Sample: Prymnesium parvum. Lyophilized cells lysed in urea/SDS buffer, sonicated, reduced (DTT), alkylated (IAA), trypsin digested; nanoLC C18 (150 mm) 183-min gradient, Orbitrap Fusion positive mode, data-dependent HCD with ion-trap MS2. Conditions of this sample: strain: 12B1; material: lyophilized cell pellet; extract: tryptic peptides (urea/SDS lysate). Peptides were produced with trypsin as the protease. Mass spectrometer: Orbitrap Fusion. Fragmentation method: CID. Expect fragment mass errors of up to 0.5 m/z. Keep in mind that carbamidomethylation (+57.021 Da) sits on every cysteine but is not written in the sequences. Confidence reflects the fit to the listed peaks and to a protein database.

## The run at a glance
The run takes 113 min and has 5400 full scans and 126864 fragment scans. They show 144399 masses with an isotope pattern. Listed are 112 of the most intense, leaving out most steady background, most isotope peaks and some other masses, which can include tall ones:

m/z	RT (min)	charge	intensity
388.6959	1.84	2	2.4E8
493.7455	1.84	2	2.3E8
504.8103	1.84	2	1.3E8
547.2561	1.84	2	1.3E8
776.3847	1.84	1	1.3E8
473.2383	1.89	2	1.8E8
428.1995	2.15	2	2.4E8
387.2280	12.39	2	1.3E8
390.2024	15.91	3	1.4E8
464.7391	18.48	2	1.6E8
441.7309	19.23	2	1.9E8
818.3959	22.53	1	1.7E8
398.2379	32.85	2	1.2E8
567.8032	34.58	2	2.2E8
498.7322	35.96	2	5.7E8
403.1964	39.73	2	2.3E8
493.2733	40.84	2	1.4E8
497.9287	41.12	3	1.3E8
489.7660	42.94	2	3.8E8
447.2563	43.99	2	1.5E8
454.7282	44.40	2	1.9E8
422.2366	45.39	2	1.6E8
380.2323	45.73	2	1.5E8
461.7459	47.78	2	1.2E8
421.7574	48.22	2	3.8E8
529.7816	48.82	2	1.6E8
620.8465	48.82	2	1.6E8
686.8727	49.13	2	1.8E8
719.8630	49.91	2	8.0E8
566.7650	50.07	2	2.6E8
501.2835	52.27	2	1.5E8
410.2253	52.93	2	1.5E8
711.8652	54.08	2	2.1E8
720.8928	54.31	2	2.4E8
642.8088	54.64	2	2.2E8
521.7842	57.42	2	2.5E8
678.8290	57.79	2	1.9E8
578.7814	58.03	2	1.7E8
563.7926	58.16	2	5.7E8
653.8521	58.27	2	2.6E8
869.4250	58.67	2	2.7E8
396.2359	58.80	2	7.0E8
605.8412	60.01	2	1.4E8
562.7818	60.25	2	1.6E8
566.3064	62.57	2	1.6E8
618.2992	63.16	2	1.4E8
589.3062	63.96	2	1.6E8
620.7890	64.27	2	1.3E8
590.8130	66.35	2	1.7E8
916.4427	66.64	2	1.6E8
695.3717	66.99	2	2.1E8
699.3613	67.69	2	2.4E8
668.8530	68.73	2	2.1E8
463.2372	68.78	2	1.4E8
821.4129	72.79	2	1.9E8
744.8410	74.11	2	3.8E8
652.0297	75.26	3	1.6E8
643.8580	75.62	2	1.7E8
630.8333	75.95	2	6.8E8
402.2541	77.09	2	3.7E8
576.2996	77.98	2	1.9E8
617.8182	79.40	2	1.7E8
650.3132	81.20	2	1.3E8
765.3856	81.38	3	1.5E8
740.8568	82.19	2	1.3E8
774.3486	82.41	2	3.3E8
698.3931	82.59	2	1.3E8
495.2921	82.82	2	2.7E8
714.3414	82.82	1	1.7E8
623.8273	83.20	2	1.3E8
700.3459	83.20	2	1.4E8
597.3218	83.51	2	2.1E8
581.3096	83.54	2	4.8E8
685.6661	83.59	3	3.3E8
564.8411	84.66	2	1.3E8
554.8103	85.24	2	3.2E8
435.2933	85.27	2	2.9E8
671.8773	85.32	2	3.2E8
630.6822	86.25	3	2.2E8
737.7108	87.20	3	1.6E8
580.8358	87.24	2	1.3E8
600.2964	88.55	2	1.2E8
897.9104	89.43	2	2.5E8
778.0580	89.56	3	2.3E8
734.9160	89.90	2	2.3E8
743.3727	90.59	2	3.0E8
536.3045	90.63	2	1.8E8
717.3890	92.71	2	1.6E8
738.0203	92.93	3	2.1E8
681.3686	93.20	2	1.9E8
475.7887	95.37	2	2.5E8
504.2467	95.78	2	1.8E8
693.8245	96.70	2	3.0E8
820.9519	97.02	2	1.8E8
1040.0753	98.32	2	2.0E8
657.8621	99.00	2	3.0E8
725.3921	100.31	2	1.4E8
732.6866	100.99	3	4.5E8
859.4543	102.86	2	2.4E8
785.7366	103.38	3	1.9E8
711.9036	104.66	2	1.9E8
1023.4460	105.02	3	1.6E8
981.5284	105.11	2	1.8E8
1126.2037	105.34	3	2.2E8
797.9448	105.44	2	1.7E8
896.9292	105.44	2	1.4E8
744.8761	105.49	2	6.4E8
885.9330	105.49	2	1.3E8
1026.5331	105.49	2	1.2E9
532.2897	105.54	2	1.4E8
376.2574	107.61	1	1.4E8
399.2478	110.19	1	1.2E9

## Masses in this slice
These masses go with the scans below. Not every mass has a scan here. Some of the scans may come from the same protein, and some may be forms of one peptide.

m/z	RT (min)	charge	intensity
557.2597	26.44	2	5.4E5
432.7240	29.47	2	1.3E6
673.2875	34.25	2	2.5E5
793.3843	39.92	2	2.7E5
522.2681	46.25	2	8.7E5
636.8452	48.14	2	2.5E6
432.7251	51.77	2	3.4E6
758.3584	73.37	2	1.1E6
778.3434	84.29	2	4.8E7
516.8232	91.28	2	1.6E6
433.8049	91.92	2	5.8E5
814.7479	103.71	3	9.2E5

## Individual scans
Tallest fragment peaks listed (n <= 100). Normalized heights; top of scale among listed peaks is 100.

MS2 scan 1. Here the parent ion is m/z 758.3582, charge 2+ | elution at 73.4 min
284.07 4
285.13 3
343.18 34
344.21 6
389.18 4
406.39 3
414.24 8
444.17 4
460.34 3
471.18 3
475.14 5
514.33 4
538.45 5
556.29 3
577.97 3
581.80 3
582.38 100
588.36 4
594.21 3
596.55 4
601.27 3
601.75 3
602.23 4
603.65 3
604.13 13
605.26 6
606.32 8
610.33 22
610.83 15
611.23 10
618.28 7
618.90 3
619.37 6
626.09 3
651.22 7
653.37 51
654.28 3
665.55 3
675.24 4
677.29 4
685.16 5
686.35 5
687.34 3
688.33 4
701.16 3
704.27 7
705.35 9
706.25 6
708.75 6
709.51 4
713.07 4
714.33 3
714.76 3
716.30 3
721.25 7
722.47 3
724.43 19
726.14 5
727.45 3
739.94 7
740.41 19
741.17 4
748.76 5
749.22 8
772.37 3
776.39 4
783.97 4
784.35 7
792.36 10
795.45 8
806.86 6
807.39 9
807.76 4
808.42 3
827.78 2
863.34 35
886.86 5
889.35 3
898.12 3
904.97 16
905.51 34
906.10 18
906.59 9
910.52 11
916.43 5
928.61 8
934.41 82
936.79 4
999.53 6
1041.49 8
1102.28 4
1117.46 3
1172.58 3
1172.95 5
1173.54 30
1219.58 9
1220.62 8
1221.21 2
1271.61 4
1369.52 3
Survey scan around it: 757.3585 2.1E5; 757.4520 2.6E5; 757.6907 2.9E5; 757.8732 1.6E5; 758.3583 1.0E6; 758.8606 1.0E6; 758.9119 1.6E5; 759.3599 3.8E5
Fragment ions: y_6+ (582.38); b_9+ (934.41); y_7+ (653.37); b_8+ (863.34); y_3+ (343.18); b_12+ (1173.54); y_8+ (724.43); y_10+ (910.52); b_7+ (792.36); y_4+ (414.24); y_9+ (795.45); precursor-H2O++ (749.22); y_11+ (1041.49); b_5+ (606.32); b_6+ (721.25); b_4+ (475.14); b_9-H2O+ (916.43); b_14+ (1369.52); y_12+ (1172.58); y_7+ isotope (654.28)
Interpretation: DVEMMDAAAPAAPVK
Estimated confidence: very strong
Close rivals: n/a
Source protein: AAA+ ATPase domain-containing protein (AB1Y20_002990, A0AB34JB45)

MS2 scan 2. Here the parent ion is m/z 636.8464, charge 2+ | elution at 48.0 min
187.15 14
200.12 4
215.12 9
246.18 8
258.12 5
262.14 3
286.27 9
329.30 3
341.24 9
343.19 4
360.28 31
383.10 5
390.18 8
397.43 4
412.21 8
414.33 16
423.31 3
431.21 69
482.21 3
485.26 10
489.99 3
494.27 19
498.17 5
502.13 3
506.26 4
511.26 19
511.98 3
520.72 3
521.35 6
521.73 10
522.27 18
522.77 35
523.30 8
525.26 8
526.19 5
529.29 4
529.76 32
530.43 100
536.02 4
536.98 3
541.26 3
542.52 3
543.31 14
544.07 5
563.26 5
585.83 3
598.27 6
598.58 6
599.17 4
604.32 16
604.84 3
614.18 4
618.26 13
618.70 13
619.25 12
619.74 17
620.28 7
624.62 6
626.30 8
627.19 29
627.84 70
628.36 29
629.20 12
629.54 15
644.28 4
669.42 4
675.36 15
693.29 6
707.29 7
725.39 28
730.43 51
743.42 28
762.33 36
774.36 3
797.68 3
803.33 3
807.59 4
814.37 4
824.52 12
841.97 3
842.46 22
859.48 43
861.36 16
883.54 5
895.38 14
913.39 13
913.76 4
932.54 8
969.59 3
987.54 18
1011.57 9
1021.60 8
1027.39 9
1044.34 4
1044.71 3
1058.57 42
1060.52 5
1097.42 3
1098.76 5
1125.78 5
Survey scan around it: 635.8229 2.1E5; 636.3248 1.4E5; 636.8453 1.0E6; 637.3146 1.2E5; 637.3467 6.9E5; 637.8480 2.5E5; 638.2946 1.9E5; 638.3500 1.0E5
Fragment ions: y_5+ (530.43); precursor-H2O++ (627.84); y_4+ (431.21); y_7+ (730.43); y_8+ (859.48); y_10+ (1058.57); y_10++ (529.76); y_3+ (360.28); b_7+ (743.42); b_7-H2O+ (725.39); b_8+ (842.46); y_9++ (494.27); y_9+ (987.54); b_4+ (414.33); b_5+ (543.31); a_2+ (187.15); b_9+ (913.39); b_8-H2O+ (824.52); b_2+ (215.12); b_3+ (286.27); y_2+ (246.18); b_5-H2O+ (525.26); b_6-H2O+ (626.30); a_3+ (258.12); y_3-NH3+ (343.19); b_6+ (644.28); y_9-H2O+ (969.59)
Interpretation: TLAQETVVANAR
Estimated confidence: very strong
Close rivals: n/a
Source protein: Glucosamine-6-phosphate isomerase (AB1Y20_000074, A0AB34K5C1)

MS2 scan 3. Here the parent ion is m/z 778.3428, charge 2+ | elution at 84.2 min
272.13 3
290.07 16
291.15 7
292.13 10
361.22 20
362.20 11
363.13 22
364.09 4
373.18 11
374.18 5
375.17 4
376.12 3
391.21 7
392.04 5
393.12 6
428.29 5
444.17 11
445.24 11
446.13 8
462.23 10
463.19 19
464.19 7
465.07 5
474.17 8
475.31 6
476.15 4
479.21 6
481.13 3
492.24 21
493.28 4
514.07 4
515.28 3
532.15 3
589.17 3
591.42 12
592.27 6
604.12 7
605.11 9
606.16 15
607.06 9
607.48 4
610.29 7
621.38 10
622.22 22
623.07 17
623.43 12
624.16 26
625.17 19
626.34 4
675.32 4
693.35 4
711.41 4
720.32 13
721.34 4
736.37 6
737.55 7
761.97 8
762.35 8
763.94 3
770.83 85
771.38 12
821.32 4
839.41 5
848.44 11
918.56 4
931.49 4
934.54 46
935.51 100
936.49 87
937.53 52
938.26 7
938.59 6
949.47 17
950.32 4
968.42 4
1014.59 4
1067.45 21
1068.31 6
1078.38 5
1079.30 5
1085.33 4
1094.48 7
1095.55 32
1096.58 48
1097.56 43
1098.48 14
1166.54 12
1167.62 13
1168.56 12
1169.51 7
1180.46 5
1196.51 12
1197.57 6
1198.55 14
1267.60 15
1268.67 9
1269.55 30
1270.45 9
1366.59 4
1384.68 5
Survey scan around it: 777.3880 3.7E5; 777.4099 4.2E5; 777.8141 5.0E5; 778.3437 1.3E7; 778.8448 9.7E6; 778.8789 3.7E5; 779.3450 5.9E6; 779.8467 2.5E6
Fragment ions: no ion series assigned
Interpretation: no confident match

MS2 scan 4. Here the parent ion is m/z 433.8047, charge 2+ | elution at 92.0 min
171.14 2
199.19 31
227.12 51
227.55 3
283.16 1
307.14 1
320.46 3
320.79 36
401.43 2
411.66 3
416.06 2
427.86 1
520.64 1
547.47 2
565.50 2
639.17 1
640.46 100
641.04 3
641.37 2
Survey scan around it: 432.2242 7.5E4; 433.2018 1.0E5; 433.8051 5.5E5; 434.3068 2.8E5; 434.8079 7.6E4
Fragment ions: y_6+ (640.46); b_2+ (227.12); y_6++ (320.79); a_2+ (199.19)
Interpretation: LLPILLGK
Estimated confidence: weak
Close rivals: n/a
Source protein: Uncharacterized protein (AB1Y20_015864, A0AB34K2M4), if the peptide is right

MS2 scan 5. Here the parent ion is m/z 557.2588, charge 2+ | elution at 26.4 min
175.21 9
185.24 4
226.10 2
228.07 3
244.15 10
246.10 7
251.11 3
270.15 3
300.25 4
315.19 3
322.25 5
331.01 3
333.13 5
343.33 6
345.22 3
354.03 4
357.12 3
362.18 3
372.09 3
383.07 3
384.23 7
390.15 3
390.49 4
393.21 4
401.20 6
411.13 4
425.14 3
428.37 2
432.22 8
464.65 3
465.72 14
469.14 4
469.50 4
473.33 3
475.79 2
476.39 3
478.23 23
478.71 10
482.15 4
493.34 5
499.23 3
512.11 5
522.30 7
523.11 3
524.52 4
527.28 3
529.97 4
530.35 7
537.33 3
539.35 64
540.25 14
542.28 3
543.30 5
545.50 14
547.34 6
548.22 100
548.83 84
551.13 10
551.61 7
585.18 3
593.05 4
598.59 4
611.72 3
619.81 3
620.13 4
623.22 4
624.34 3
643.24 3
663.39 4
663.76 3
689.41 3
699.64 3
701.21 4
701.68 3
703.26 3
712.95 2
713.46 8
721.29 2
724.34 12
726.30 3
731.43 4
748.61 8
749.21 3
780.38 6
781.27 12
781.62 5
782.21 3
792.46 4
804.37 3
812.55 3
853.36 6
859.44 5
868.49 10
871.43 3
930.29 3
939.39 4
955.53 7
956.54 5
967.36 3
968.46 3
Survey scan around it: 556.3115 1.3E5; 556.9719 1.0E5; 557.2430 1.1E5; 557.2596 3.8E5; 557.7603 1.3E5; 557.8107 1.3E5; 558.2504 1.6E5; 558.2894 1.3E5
Fragment ions: precursor-H2O++ (548.22); y_9++ (478.23); y_7+ (781.27); y_6+ (724.34); y_8+ (868.49); y_1+ (175.21); y_9+ (955.53); y_4+ (522.30); b_3+ (246.10); y_9+ isotope (956.54); b_4+ (333.13); y_2+ (322.25); y_3+ (393.21); b_10+ (939.39); b_9+ (792.46); b_4-H2O+ (315.19); b_3-H2O+ (228.07); b_5+ (390.15); b_8+ (721.29)
Interpretation: SASSGTTEAFR
Estimated confidence: very strong
Close rivals: n/a
Source protein: FAM192A/Fyv6 N-terminal domain-containing protein (AB1Y20_004345, A0AB34IY72)

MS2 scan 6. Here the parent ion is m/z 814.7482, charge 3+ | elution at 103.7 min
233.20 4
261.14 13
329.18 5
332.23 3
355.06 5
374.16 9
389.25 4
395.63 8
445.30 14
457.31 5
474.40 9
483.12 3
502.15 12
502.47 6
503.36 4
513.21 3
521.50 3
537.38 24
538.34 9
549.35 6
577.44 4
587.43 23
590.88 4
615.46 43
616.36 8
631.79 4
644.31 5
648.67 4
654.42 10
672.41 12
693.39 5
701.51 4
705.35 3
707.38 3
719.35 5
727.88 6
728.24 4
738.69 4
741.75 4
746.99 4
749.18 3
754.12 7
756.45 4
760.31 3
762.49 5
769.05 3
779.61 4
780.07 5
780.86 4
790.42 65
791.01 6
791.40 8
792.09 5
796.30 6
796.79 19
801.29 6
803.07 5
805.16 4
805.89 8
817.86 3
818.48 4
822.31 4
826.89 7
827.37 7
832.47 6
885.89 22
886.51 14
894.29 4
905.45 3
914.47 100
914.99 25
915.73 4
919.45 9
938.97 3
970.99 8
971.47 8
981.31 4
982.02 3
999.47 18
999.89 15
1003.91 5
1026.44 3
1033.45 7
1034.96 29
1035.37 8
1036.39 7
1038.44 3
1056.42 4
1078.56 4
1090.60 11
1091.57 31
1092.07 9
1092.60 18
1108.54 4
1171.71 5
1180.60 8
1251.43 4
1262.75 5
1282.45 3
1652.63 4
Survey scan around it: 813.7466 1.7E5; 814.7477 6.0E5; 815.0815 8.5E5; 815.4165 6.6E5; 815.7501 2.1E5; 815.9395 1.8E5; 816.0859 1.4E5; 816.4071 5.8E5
Fragment ions: y_18++ (914.47); y_8+ (790.42); b_6+ (615.46); y_21++ (1034.96); a_6+ or b_12-H2O++ (587.43); y_17++ (885.89); y_20++ (999.47); b_4+ (445.30); b_2+ (261.14); b_7+ (672.41); b_7-H2O+ (654.42); y_9+ (919.45); b_3+ (374.16); a_5+ (474.40); y_11+ (1180.60); y_19++ (970.99); b_6+ isotope (616.36); b_16++ (826.89); y_10+ (1033.45); y_5+ (549.35); b_13+ (1262.75); y_15++ (780.07); y_7+ (693.39); b_15++ (762.49); b_11+ (1078.56); a_2+ (233.20); b_14++ (705.35)
Interpretation: LFLAGIGPDGHIAFNEPGSSLSSR
Estimated confidence: very strong
Close rivals: n/a
Source protein: Glucosamine-6-phosphate isomerase (AB1Y20_000074, A0AB34K5C1)

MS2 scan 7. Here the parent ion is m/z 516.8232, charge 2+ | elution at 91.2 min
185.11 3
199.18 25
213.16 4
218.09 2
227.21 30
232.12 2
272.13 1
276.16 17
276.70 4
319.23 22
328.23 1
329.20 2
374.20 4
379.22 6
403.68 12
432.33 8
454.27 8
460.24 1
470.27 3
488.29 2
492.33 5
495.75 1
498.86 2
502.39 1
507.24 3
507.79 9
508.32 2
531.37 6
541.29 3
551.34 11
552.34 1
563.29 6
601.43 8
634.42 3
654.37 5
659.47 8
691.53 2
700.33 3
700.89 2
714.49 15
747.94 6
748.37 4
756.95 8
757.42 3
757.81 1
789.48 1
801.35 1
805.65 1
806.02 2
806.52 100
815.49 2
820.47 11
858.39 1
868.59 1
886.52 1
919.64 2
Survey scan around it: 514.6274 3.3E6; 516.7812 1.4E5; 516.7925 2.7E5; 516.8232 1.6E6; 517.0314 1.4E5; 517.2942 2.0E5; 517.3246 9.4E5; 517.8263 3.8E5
Fragment ions: y_7+ (806.52); b_2+ (227.21); a_2+ (199.18); y_3+ (319.23); b_6+ (714.49); y_7++ (403.68); precursor-H2O++ (507.79); y_4+ (432.33); b_5+ (601.43); y_6+ (659.47); y_5+ (531.37); b_3+ (374.20); b_7+ (815.49)
Interpretation: LIFQVLTAK
Estimated confidence: very strong
Close rivals: n/a
Source protein: AAA+ ATPase domain-containing protein (AB1Y20_002990, A0AB34JB45)

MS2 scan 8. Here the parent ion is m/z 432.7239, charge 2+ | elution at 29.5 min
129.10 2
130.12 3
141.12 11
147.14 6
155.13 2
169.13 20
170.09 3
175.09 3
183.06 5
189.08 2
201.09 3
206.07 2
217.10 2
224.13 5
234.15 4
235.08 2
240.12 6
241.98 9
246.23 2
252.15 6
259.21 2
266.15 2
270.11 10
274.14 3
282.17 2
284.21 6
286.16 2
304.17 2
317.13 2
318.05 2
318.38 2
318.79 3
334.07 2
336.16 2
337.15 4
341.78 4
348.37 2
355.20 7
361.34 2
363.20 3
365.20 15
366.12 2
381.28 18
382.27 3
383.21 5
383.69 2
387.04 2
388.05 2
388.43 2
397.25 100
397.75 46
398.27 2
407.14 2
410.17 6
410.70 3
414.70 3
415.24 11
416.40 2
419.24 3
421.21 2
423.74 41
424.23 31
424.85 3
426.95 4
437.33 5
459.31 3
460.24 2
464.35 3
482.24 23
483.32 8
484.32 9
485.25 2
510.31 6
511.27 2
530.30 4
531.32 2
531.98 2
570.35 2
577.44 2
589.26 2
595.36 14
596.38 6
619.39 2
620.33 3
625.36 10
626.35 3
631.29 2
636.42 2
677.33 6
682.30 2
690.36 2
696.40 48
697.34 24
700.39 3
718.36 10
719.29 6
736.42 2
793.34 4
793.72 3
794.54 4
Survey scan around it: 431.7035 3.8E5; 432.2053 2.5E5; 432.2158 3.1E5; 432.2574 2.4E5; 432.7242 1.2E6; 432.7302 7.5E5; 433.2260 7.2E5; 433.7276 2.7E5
Fragment ions: y_3+ (397.25); y_6+ (696.40); precursor-H2O++ (423.74); y_6+ isotope (697.34); b_2+ (169.13); a_2+ (141.12); b_7+ (718.36); y_5+ (625.36); b_4+ (355.20); y_1+ (147.14); b_3+ (240.12); y_4+ (510.31); y_2+ (234.15); b_4-H2O+ (337.15); y_1-NH3+ (130.12); y_5+ isotope (626.35); b_7-H2O+ (700.39); y_4+ isotope (511.27)
Interpretation: APADLYSK
Estimated confidence: very strong
Close rivals: n/a
Source protein: AAA+ ATPase domain-containing protein (AB1Y20_002990, A0AB34JB45)

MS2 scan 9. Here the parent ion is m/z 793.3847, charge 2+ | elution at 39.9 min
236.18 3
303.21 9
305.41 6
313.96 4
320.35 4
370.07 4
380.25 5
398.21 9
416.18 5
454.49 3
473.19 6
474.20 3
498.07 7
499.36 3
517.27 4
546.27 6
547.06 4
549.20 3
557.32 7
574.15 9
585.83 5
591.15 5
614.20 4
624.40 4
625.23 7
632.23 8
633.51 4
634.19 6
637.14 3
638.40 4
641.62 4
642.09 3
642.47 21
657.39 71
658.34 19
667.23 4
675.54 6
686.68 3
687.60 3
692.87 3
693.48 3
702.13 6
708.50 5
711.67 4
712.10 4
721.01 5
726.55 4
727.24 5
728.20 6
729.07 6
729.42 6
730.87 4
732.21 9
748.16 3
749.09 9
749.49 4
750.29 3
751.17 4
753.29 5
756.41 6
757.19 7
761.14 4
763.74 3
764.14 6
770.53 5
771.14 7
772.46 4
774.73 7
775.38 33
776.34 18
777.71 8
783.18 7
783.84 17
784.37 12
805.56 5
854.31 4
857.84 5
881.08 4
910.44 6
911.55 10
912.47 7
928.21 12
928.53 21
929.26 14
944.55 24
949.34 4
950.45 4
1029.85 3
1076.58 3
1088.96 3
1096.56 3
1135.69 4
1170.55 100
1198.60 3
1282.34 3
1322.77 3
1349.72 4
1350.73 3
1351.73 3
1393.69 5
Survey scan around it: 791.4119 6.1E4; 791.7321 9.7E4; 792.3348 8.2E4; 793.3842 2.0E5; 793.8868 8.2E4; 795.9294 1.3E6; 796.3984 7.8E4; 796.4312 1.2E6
Fragment ions: y_10+ (1170.55); y_8+ (944.55); b_6+ (642.47); precursor-H2O++ (784.37); y_6+ (732.21); b_4-H2O+ (398.21); b_6-NH3+ (625.23); b_4+ (416.18); b_8+ (854.31); y_4+ (517.27); b_6-H2O+ (624.40); y_4-H2O+ (499.36); b_11+ (1198.60)
Interpretation: LSSQPEPDQSEQLK
Estimated confidence: strong
Close rivals: n/a
Source protein: Uracil-DNA glycosylase (AB1Y20_013128, A0AB34IND9)

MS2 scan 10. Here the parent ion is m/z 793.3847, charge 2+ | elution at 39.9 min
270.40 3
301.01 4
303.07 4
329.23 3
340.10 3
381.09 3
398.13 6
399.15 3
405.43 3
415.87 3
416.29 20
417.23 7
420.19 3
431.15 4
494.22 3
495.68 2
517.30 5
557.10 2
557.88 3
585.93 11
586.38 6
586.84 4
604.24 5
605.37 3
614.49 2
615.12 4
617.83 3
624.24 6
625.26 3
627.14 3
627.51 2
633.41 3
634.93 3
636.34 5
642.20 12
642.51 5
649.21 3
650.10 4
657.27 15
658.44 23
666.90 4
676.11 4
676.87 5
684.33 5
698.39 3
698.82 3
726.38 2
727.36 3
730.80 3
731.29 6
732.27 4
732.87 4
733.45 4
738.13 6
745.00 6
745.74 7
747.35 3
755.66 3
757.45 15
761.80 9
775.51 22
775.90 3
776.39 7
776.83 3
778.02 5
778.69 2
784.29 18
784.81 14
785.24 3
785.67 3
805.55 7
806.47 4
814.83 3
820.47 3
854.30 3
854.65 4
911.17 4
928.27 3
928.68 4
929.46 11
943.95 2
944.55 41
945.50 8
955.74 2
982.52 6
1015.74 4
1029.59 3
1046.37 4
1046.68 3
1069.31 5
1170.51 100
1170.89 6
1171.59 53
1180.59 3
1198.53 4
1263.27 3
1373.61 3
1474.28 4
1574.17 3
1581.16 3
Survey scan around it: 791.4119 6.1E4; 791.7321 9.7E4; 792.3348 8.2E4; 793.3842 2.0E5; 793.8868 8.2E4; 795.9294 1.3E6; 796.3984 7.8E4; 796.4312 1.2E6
The same precursor as scan 9 and at about the same time. Recurring here: scan 9's b_4+, b_6+, b_8+, b_11+, y_4+, y_8+ and y_10+.
Fragment ions: y_10+ (1170.51); y_8+ (944.55); b_4+ (416.29); precursor-H2O++ (784.29); b_6+ (642.20); y_10++ (585.93); y_8+ isotope (945.50); b_4+ isotope (417.23); b_9+ (982.52); y_5+ (604.24); y_4+ (517.30); b_11+ (1198.53); b_8+ (854.65); b_11-H2O+ (1180.59)
Interpretation: LSSQPEPDQSEQLK
Estimated confidence: very strong
Close rivals: n/a
Source protein: Uracil-DNA glycosylase (AB1Y20_013128, A0AB34IND9)

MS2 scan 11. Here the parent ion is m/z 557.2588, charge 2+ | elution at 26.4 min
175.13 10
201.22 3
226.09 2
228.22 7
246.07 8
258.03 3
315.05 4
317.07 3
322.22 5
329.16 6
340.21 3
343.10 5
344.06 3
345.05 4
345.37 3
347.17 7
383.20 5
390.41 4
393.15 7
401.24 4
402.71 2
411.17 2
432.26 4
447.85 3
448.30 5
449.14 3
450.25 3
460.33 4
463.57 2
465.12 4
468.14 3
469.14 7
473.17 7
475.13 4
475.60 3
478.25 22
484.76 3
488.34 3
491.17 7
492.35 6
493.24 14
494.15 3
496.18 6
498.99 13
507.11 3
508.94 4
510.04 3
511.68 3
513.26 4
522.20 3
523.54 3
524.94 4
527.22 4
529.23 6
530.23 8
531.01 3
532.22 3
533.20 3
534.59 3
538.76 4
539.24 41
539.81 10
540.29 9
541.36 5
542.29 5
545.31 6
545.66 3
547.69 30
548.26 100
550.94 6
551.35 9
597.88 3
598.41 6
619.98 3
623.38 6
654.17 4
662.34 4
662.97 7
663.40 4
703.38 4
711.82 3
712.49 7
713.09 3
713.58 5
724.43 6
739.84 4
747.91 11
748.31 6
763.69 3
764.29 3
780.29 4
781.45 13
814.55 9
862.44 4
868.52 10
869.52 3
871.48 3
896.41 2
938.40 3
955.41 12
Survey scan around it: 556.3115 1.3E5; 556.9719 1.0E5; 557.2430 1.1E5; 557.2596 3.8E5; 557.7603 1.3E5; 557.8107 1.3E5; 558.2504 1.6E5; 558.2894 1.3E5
Same precursor as scan 5 and at about the same time. Recurring here: scan 5's y_2+, y_3+, y_4+, y_6+, y_7+, y_8+, y_9+ and y_9++.
Fragment ions: precursor-H2O++ (548.26); y_9++ (478.25); y_7+ (781.45); y_9+ (955.41); y_1+ (175.13); y_8+ (868.52); b_3+ (246.07); y_3+ (393.15); b_6+ (491.17); b_6-H2O+ (473.17); y_6+ (724.43); y_2+ (322.22); b_4-H2O+ (315.05); y_4+ (522.20); y_9-NH3+ (938.40); y_8+ isotope (869.52)
Interpretation: SASSGTTEAFR
Estimated confidence: very strong
Close rivals: n/a
Source protein: FAM192A/Fyv6 N-terminal domain-containing protein (AB1Y20_004345, A0AB34IY72)

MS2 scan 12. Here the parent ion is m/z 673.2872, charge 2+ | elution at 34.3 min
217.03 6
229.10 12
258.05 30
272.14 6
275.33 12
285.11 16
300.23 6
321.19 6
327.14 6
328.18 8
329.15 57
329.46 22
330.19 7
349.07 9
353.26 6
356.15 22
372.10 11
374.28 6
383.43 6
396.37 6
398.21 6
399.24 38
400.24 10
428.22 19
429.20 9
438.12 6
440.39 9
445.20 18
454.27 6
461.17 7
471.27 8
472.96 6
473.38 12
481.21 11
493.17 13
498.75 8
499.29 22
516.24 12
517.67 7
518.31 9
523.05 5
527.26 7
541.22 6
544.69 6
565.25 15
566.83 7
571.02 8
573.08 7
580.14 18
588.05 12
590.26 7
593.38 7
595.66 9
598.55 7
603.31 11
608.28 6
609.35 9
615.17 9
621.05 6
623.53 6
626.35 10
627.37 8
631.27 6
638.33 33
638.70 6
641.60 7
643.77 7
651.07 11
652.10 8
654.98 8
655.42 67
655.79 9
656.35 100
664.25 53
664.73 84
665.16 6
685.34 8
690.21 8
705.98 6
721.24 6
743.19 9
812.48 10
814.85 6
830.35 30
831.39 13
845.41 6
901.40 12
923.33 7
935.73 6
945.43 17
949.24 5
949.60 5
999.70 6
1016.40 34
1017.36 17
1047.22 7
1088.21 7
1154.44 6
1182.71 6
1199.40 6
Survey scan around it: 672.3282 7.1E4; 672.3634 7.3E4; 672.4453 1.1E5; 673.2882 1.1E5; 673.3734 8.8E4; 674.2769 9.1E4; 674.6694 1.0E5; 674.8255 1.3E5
Fragment ions: precursor-H2O++ (664.73); y_10+ (1016.40); y_8+ (830.35); y_6+ (580.14); b_4+ (445.20); y_10+ isotope (1017.36); y_11++ (565.25); y_5+ (493.17); y_8+ isotope (831.39); y_9+ (901.40); b_5+ (516.24); b_6+ (603.31); y_7++ (372.10); y_7+ (743.19); y_3+ (349.07); b_3+ (330.19); b_12+ (1199.40); b_2+ (217.03)
Interpretation: TDIDASYSSGSDK
Estimated confidence: very strong
Close rivals: n/a
Source protein: Sodium-dependent phosphate transport protein 2B (AB1Y20_004812, A0AB34IXH7)

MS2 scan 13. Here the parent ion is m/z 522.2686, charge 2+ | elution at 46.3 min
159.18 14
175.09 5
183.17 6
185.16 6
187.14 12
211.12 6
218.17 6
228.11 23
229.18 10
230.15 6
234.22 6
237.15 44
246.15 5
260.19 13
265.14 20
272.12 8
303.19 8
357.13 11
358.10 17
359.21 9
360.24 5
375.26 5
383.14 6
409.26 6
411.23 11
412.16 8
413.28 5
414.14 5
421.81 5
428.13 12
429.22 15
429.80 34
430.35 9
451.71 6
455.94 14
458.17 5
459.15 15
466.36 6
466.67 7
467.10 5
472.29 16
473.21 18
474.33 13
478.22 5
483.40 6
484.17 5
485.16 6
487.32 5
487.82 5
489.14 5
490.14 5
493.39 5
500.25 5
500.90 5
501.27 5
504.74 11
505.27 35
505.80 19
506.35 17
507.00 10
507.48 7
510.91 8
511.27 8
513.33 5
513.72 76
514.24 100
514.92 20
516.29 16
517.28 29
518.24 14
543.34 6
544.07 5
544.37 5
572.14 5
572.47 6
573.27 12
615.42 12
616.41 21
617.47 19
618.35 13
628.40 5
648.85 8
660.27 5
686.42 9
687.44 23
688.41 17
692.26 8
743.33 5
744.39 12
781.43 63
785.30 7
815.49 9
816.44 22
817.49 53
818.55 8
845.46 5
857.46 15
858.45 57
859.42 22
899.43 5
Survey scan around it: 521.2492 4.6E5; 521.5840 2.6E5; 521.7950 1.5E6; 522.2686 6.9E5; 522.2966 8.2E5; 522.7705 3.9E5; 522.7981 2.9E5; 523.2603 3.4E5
Fragment ions: precursor-NH3++ (514.24); precursor-H2O++ (513.72); b_5+ (473.21); b_4+ (358.10); y_4+ (472.29); y_8+ (857.46); y_8++ (429.22); a_2+ (159.18); y_2+ (260.19); b_2+ (187.14); y_6+ (686.42); b_6+ (572.47); y_7+ (743.33); y_3+ (375.26)
Interpretation: SVNGDVPDIK
Estimated confidence: strong
Close rivals: n/a
Source protein: Sodium-dependent phosphate transport protein 2B (AB1Y20_004812, A0AB34IXH7)

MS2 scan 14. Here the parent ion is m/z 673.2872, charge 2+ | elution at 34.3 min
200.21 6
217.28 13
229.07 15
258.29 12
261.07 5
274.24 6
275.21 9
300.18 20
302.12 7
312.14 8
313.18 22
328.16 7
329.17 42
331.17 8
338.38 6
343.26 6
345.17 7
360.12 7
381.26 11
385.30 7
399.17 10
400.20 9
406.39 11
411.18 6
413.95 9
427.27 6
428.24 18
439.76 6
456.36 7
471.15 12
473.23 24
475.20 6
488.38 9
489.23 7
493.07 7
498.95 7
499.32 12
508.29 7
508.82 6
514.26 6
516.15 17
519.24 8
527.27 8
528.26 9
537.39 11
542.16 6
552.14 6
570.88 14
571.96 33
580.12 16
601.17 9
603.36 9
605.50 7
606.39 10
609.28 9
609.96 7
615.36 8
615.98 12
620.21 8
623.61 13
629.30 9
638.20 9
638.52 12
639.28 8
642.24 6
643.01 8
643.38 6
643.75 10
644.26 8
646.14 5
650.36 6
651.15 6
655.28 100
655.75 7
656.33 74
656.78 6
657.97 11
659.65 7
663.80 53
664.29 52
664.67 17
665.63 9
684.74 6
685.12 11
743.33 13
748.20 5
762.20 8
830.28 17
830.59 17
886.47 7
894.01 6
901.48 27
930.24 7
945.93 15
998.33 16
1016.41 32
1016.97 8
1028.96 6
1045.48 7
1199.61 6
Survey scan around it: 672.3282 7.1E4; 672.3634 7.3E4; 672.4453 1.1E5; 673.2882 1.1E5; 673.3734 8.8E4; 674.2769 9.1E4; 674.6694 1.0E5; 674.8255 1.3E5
Same precursor as scan 12 and at about the same time. Shared peaks include that scan's b_6+, b_12+, y_5+, y_6+, y_7+, y_8+, y_9+ and y_10+.
Fragment ions: precursor-H2O++ (663.80); y_10+ (1016.41); y_9+ (901.48); y_8+ (830.28); b_5+ (516.15); y_6+ (580.12); y_10-H2O+ (998.33); b_2+ (217.28); y_7+ (743.33); y_4+ (406.39); a_5+ (488.38); b_6+ (603.36); b_3-H2O+ (312.14); y_3-H2O+ (331.17); y_5+ (493.07); a_3+ (302.12); y_5-H2O+ (475.20); b_12+ (1199.61); b_4-H2O+ (427.27); y_10++ (508.82); b_7-H2O+ (748.20)
Interpretation: TDIDASYSSGSDK
Estimated confidence: very strong
Close rivals: n/a
Source protein: Sodium-dependent phosphate transport protein 2B (AB1Y20_004812, A0AB34IXH7)

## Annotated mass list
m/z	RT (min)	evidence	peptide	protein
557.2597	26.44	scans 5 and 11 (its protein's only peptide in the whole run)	SASSGTTEAFR	FAM192A/Fyv6 N-terminal domain-containing protein (A0AB34IY72) (rests on one peptide)
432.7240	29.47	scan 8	APADLYSK	AAA+ ATPase domain-containing protein (A0AB34JB45)
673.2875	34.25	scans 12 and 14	TDIDASYSSGSDK	Sodium-dependent phosphate transport protein 2B (A0AB34IXH7)
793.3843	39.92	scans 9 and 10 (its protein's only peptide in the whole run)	LSSQPEPDQSEQLK	Uracil-DNA glycosylase (A0AB34IND9) (rests on one peptide)
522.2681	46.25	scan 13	SVNGDVPDIK	Sodium-dependent phosphate transport protein 2B (A0AB34IXH7)
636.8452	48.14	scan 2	TLAQETVVANAR	Glucosamine-6-phosphate isomerase (A0AB34K5C1)
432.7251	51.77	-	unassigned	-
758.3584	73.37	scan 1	DVEMMDAAAPAAPVK	AAA+ ATPase domain-containing protein (A0AB34JB45)
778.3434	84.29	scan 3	unassigned	-
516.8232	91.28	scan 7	LIFQVLTAK	AAA+ ATPase domain-containing protein (A0AB34JB45)
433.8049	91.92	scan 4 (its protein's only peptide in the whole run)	LLPILLGK (uncertain)	Uncharacterized protein (A0AB34K2M4), if the peptide is right (rests on one peptide)
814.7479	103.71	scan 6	LFLAGIGPDGHIAFNEPGSSLSSR	Glucosamine-6-phosphate isomerase (A0AB34K5C1)

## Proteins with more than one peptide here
- Scans 1, 7 and 8: 3 peptides of AAA+ ATPase domain-containing protein (AB1Y20_002990, A0AB34JB45). These scans cover residues 16-38 and 338-346 of its 413 residues.
- Scans 2 and 6: 2 peptides of Glucosamine-6-phosphate isomerase (AB1Y20_000074, A0AB34K5C1). These scans cover residues 133-156 and 161-172 of its 287 residues.
- Scans 12, 13 and 14: 2 peptides of Sodium-dependent phosphate transport protein 2B (AB1Y20_004812, A0AB34IXH7). These scans cover residues 21-33 and 332-341 of its 593 residues.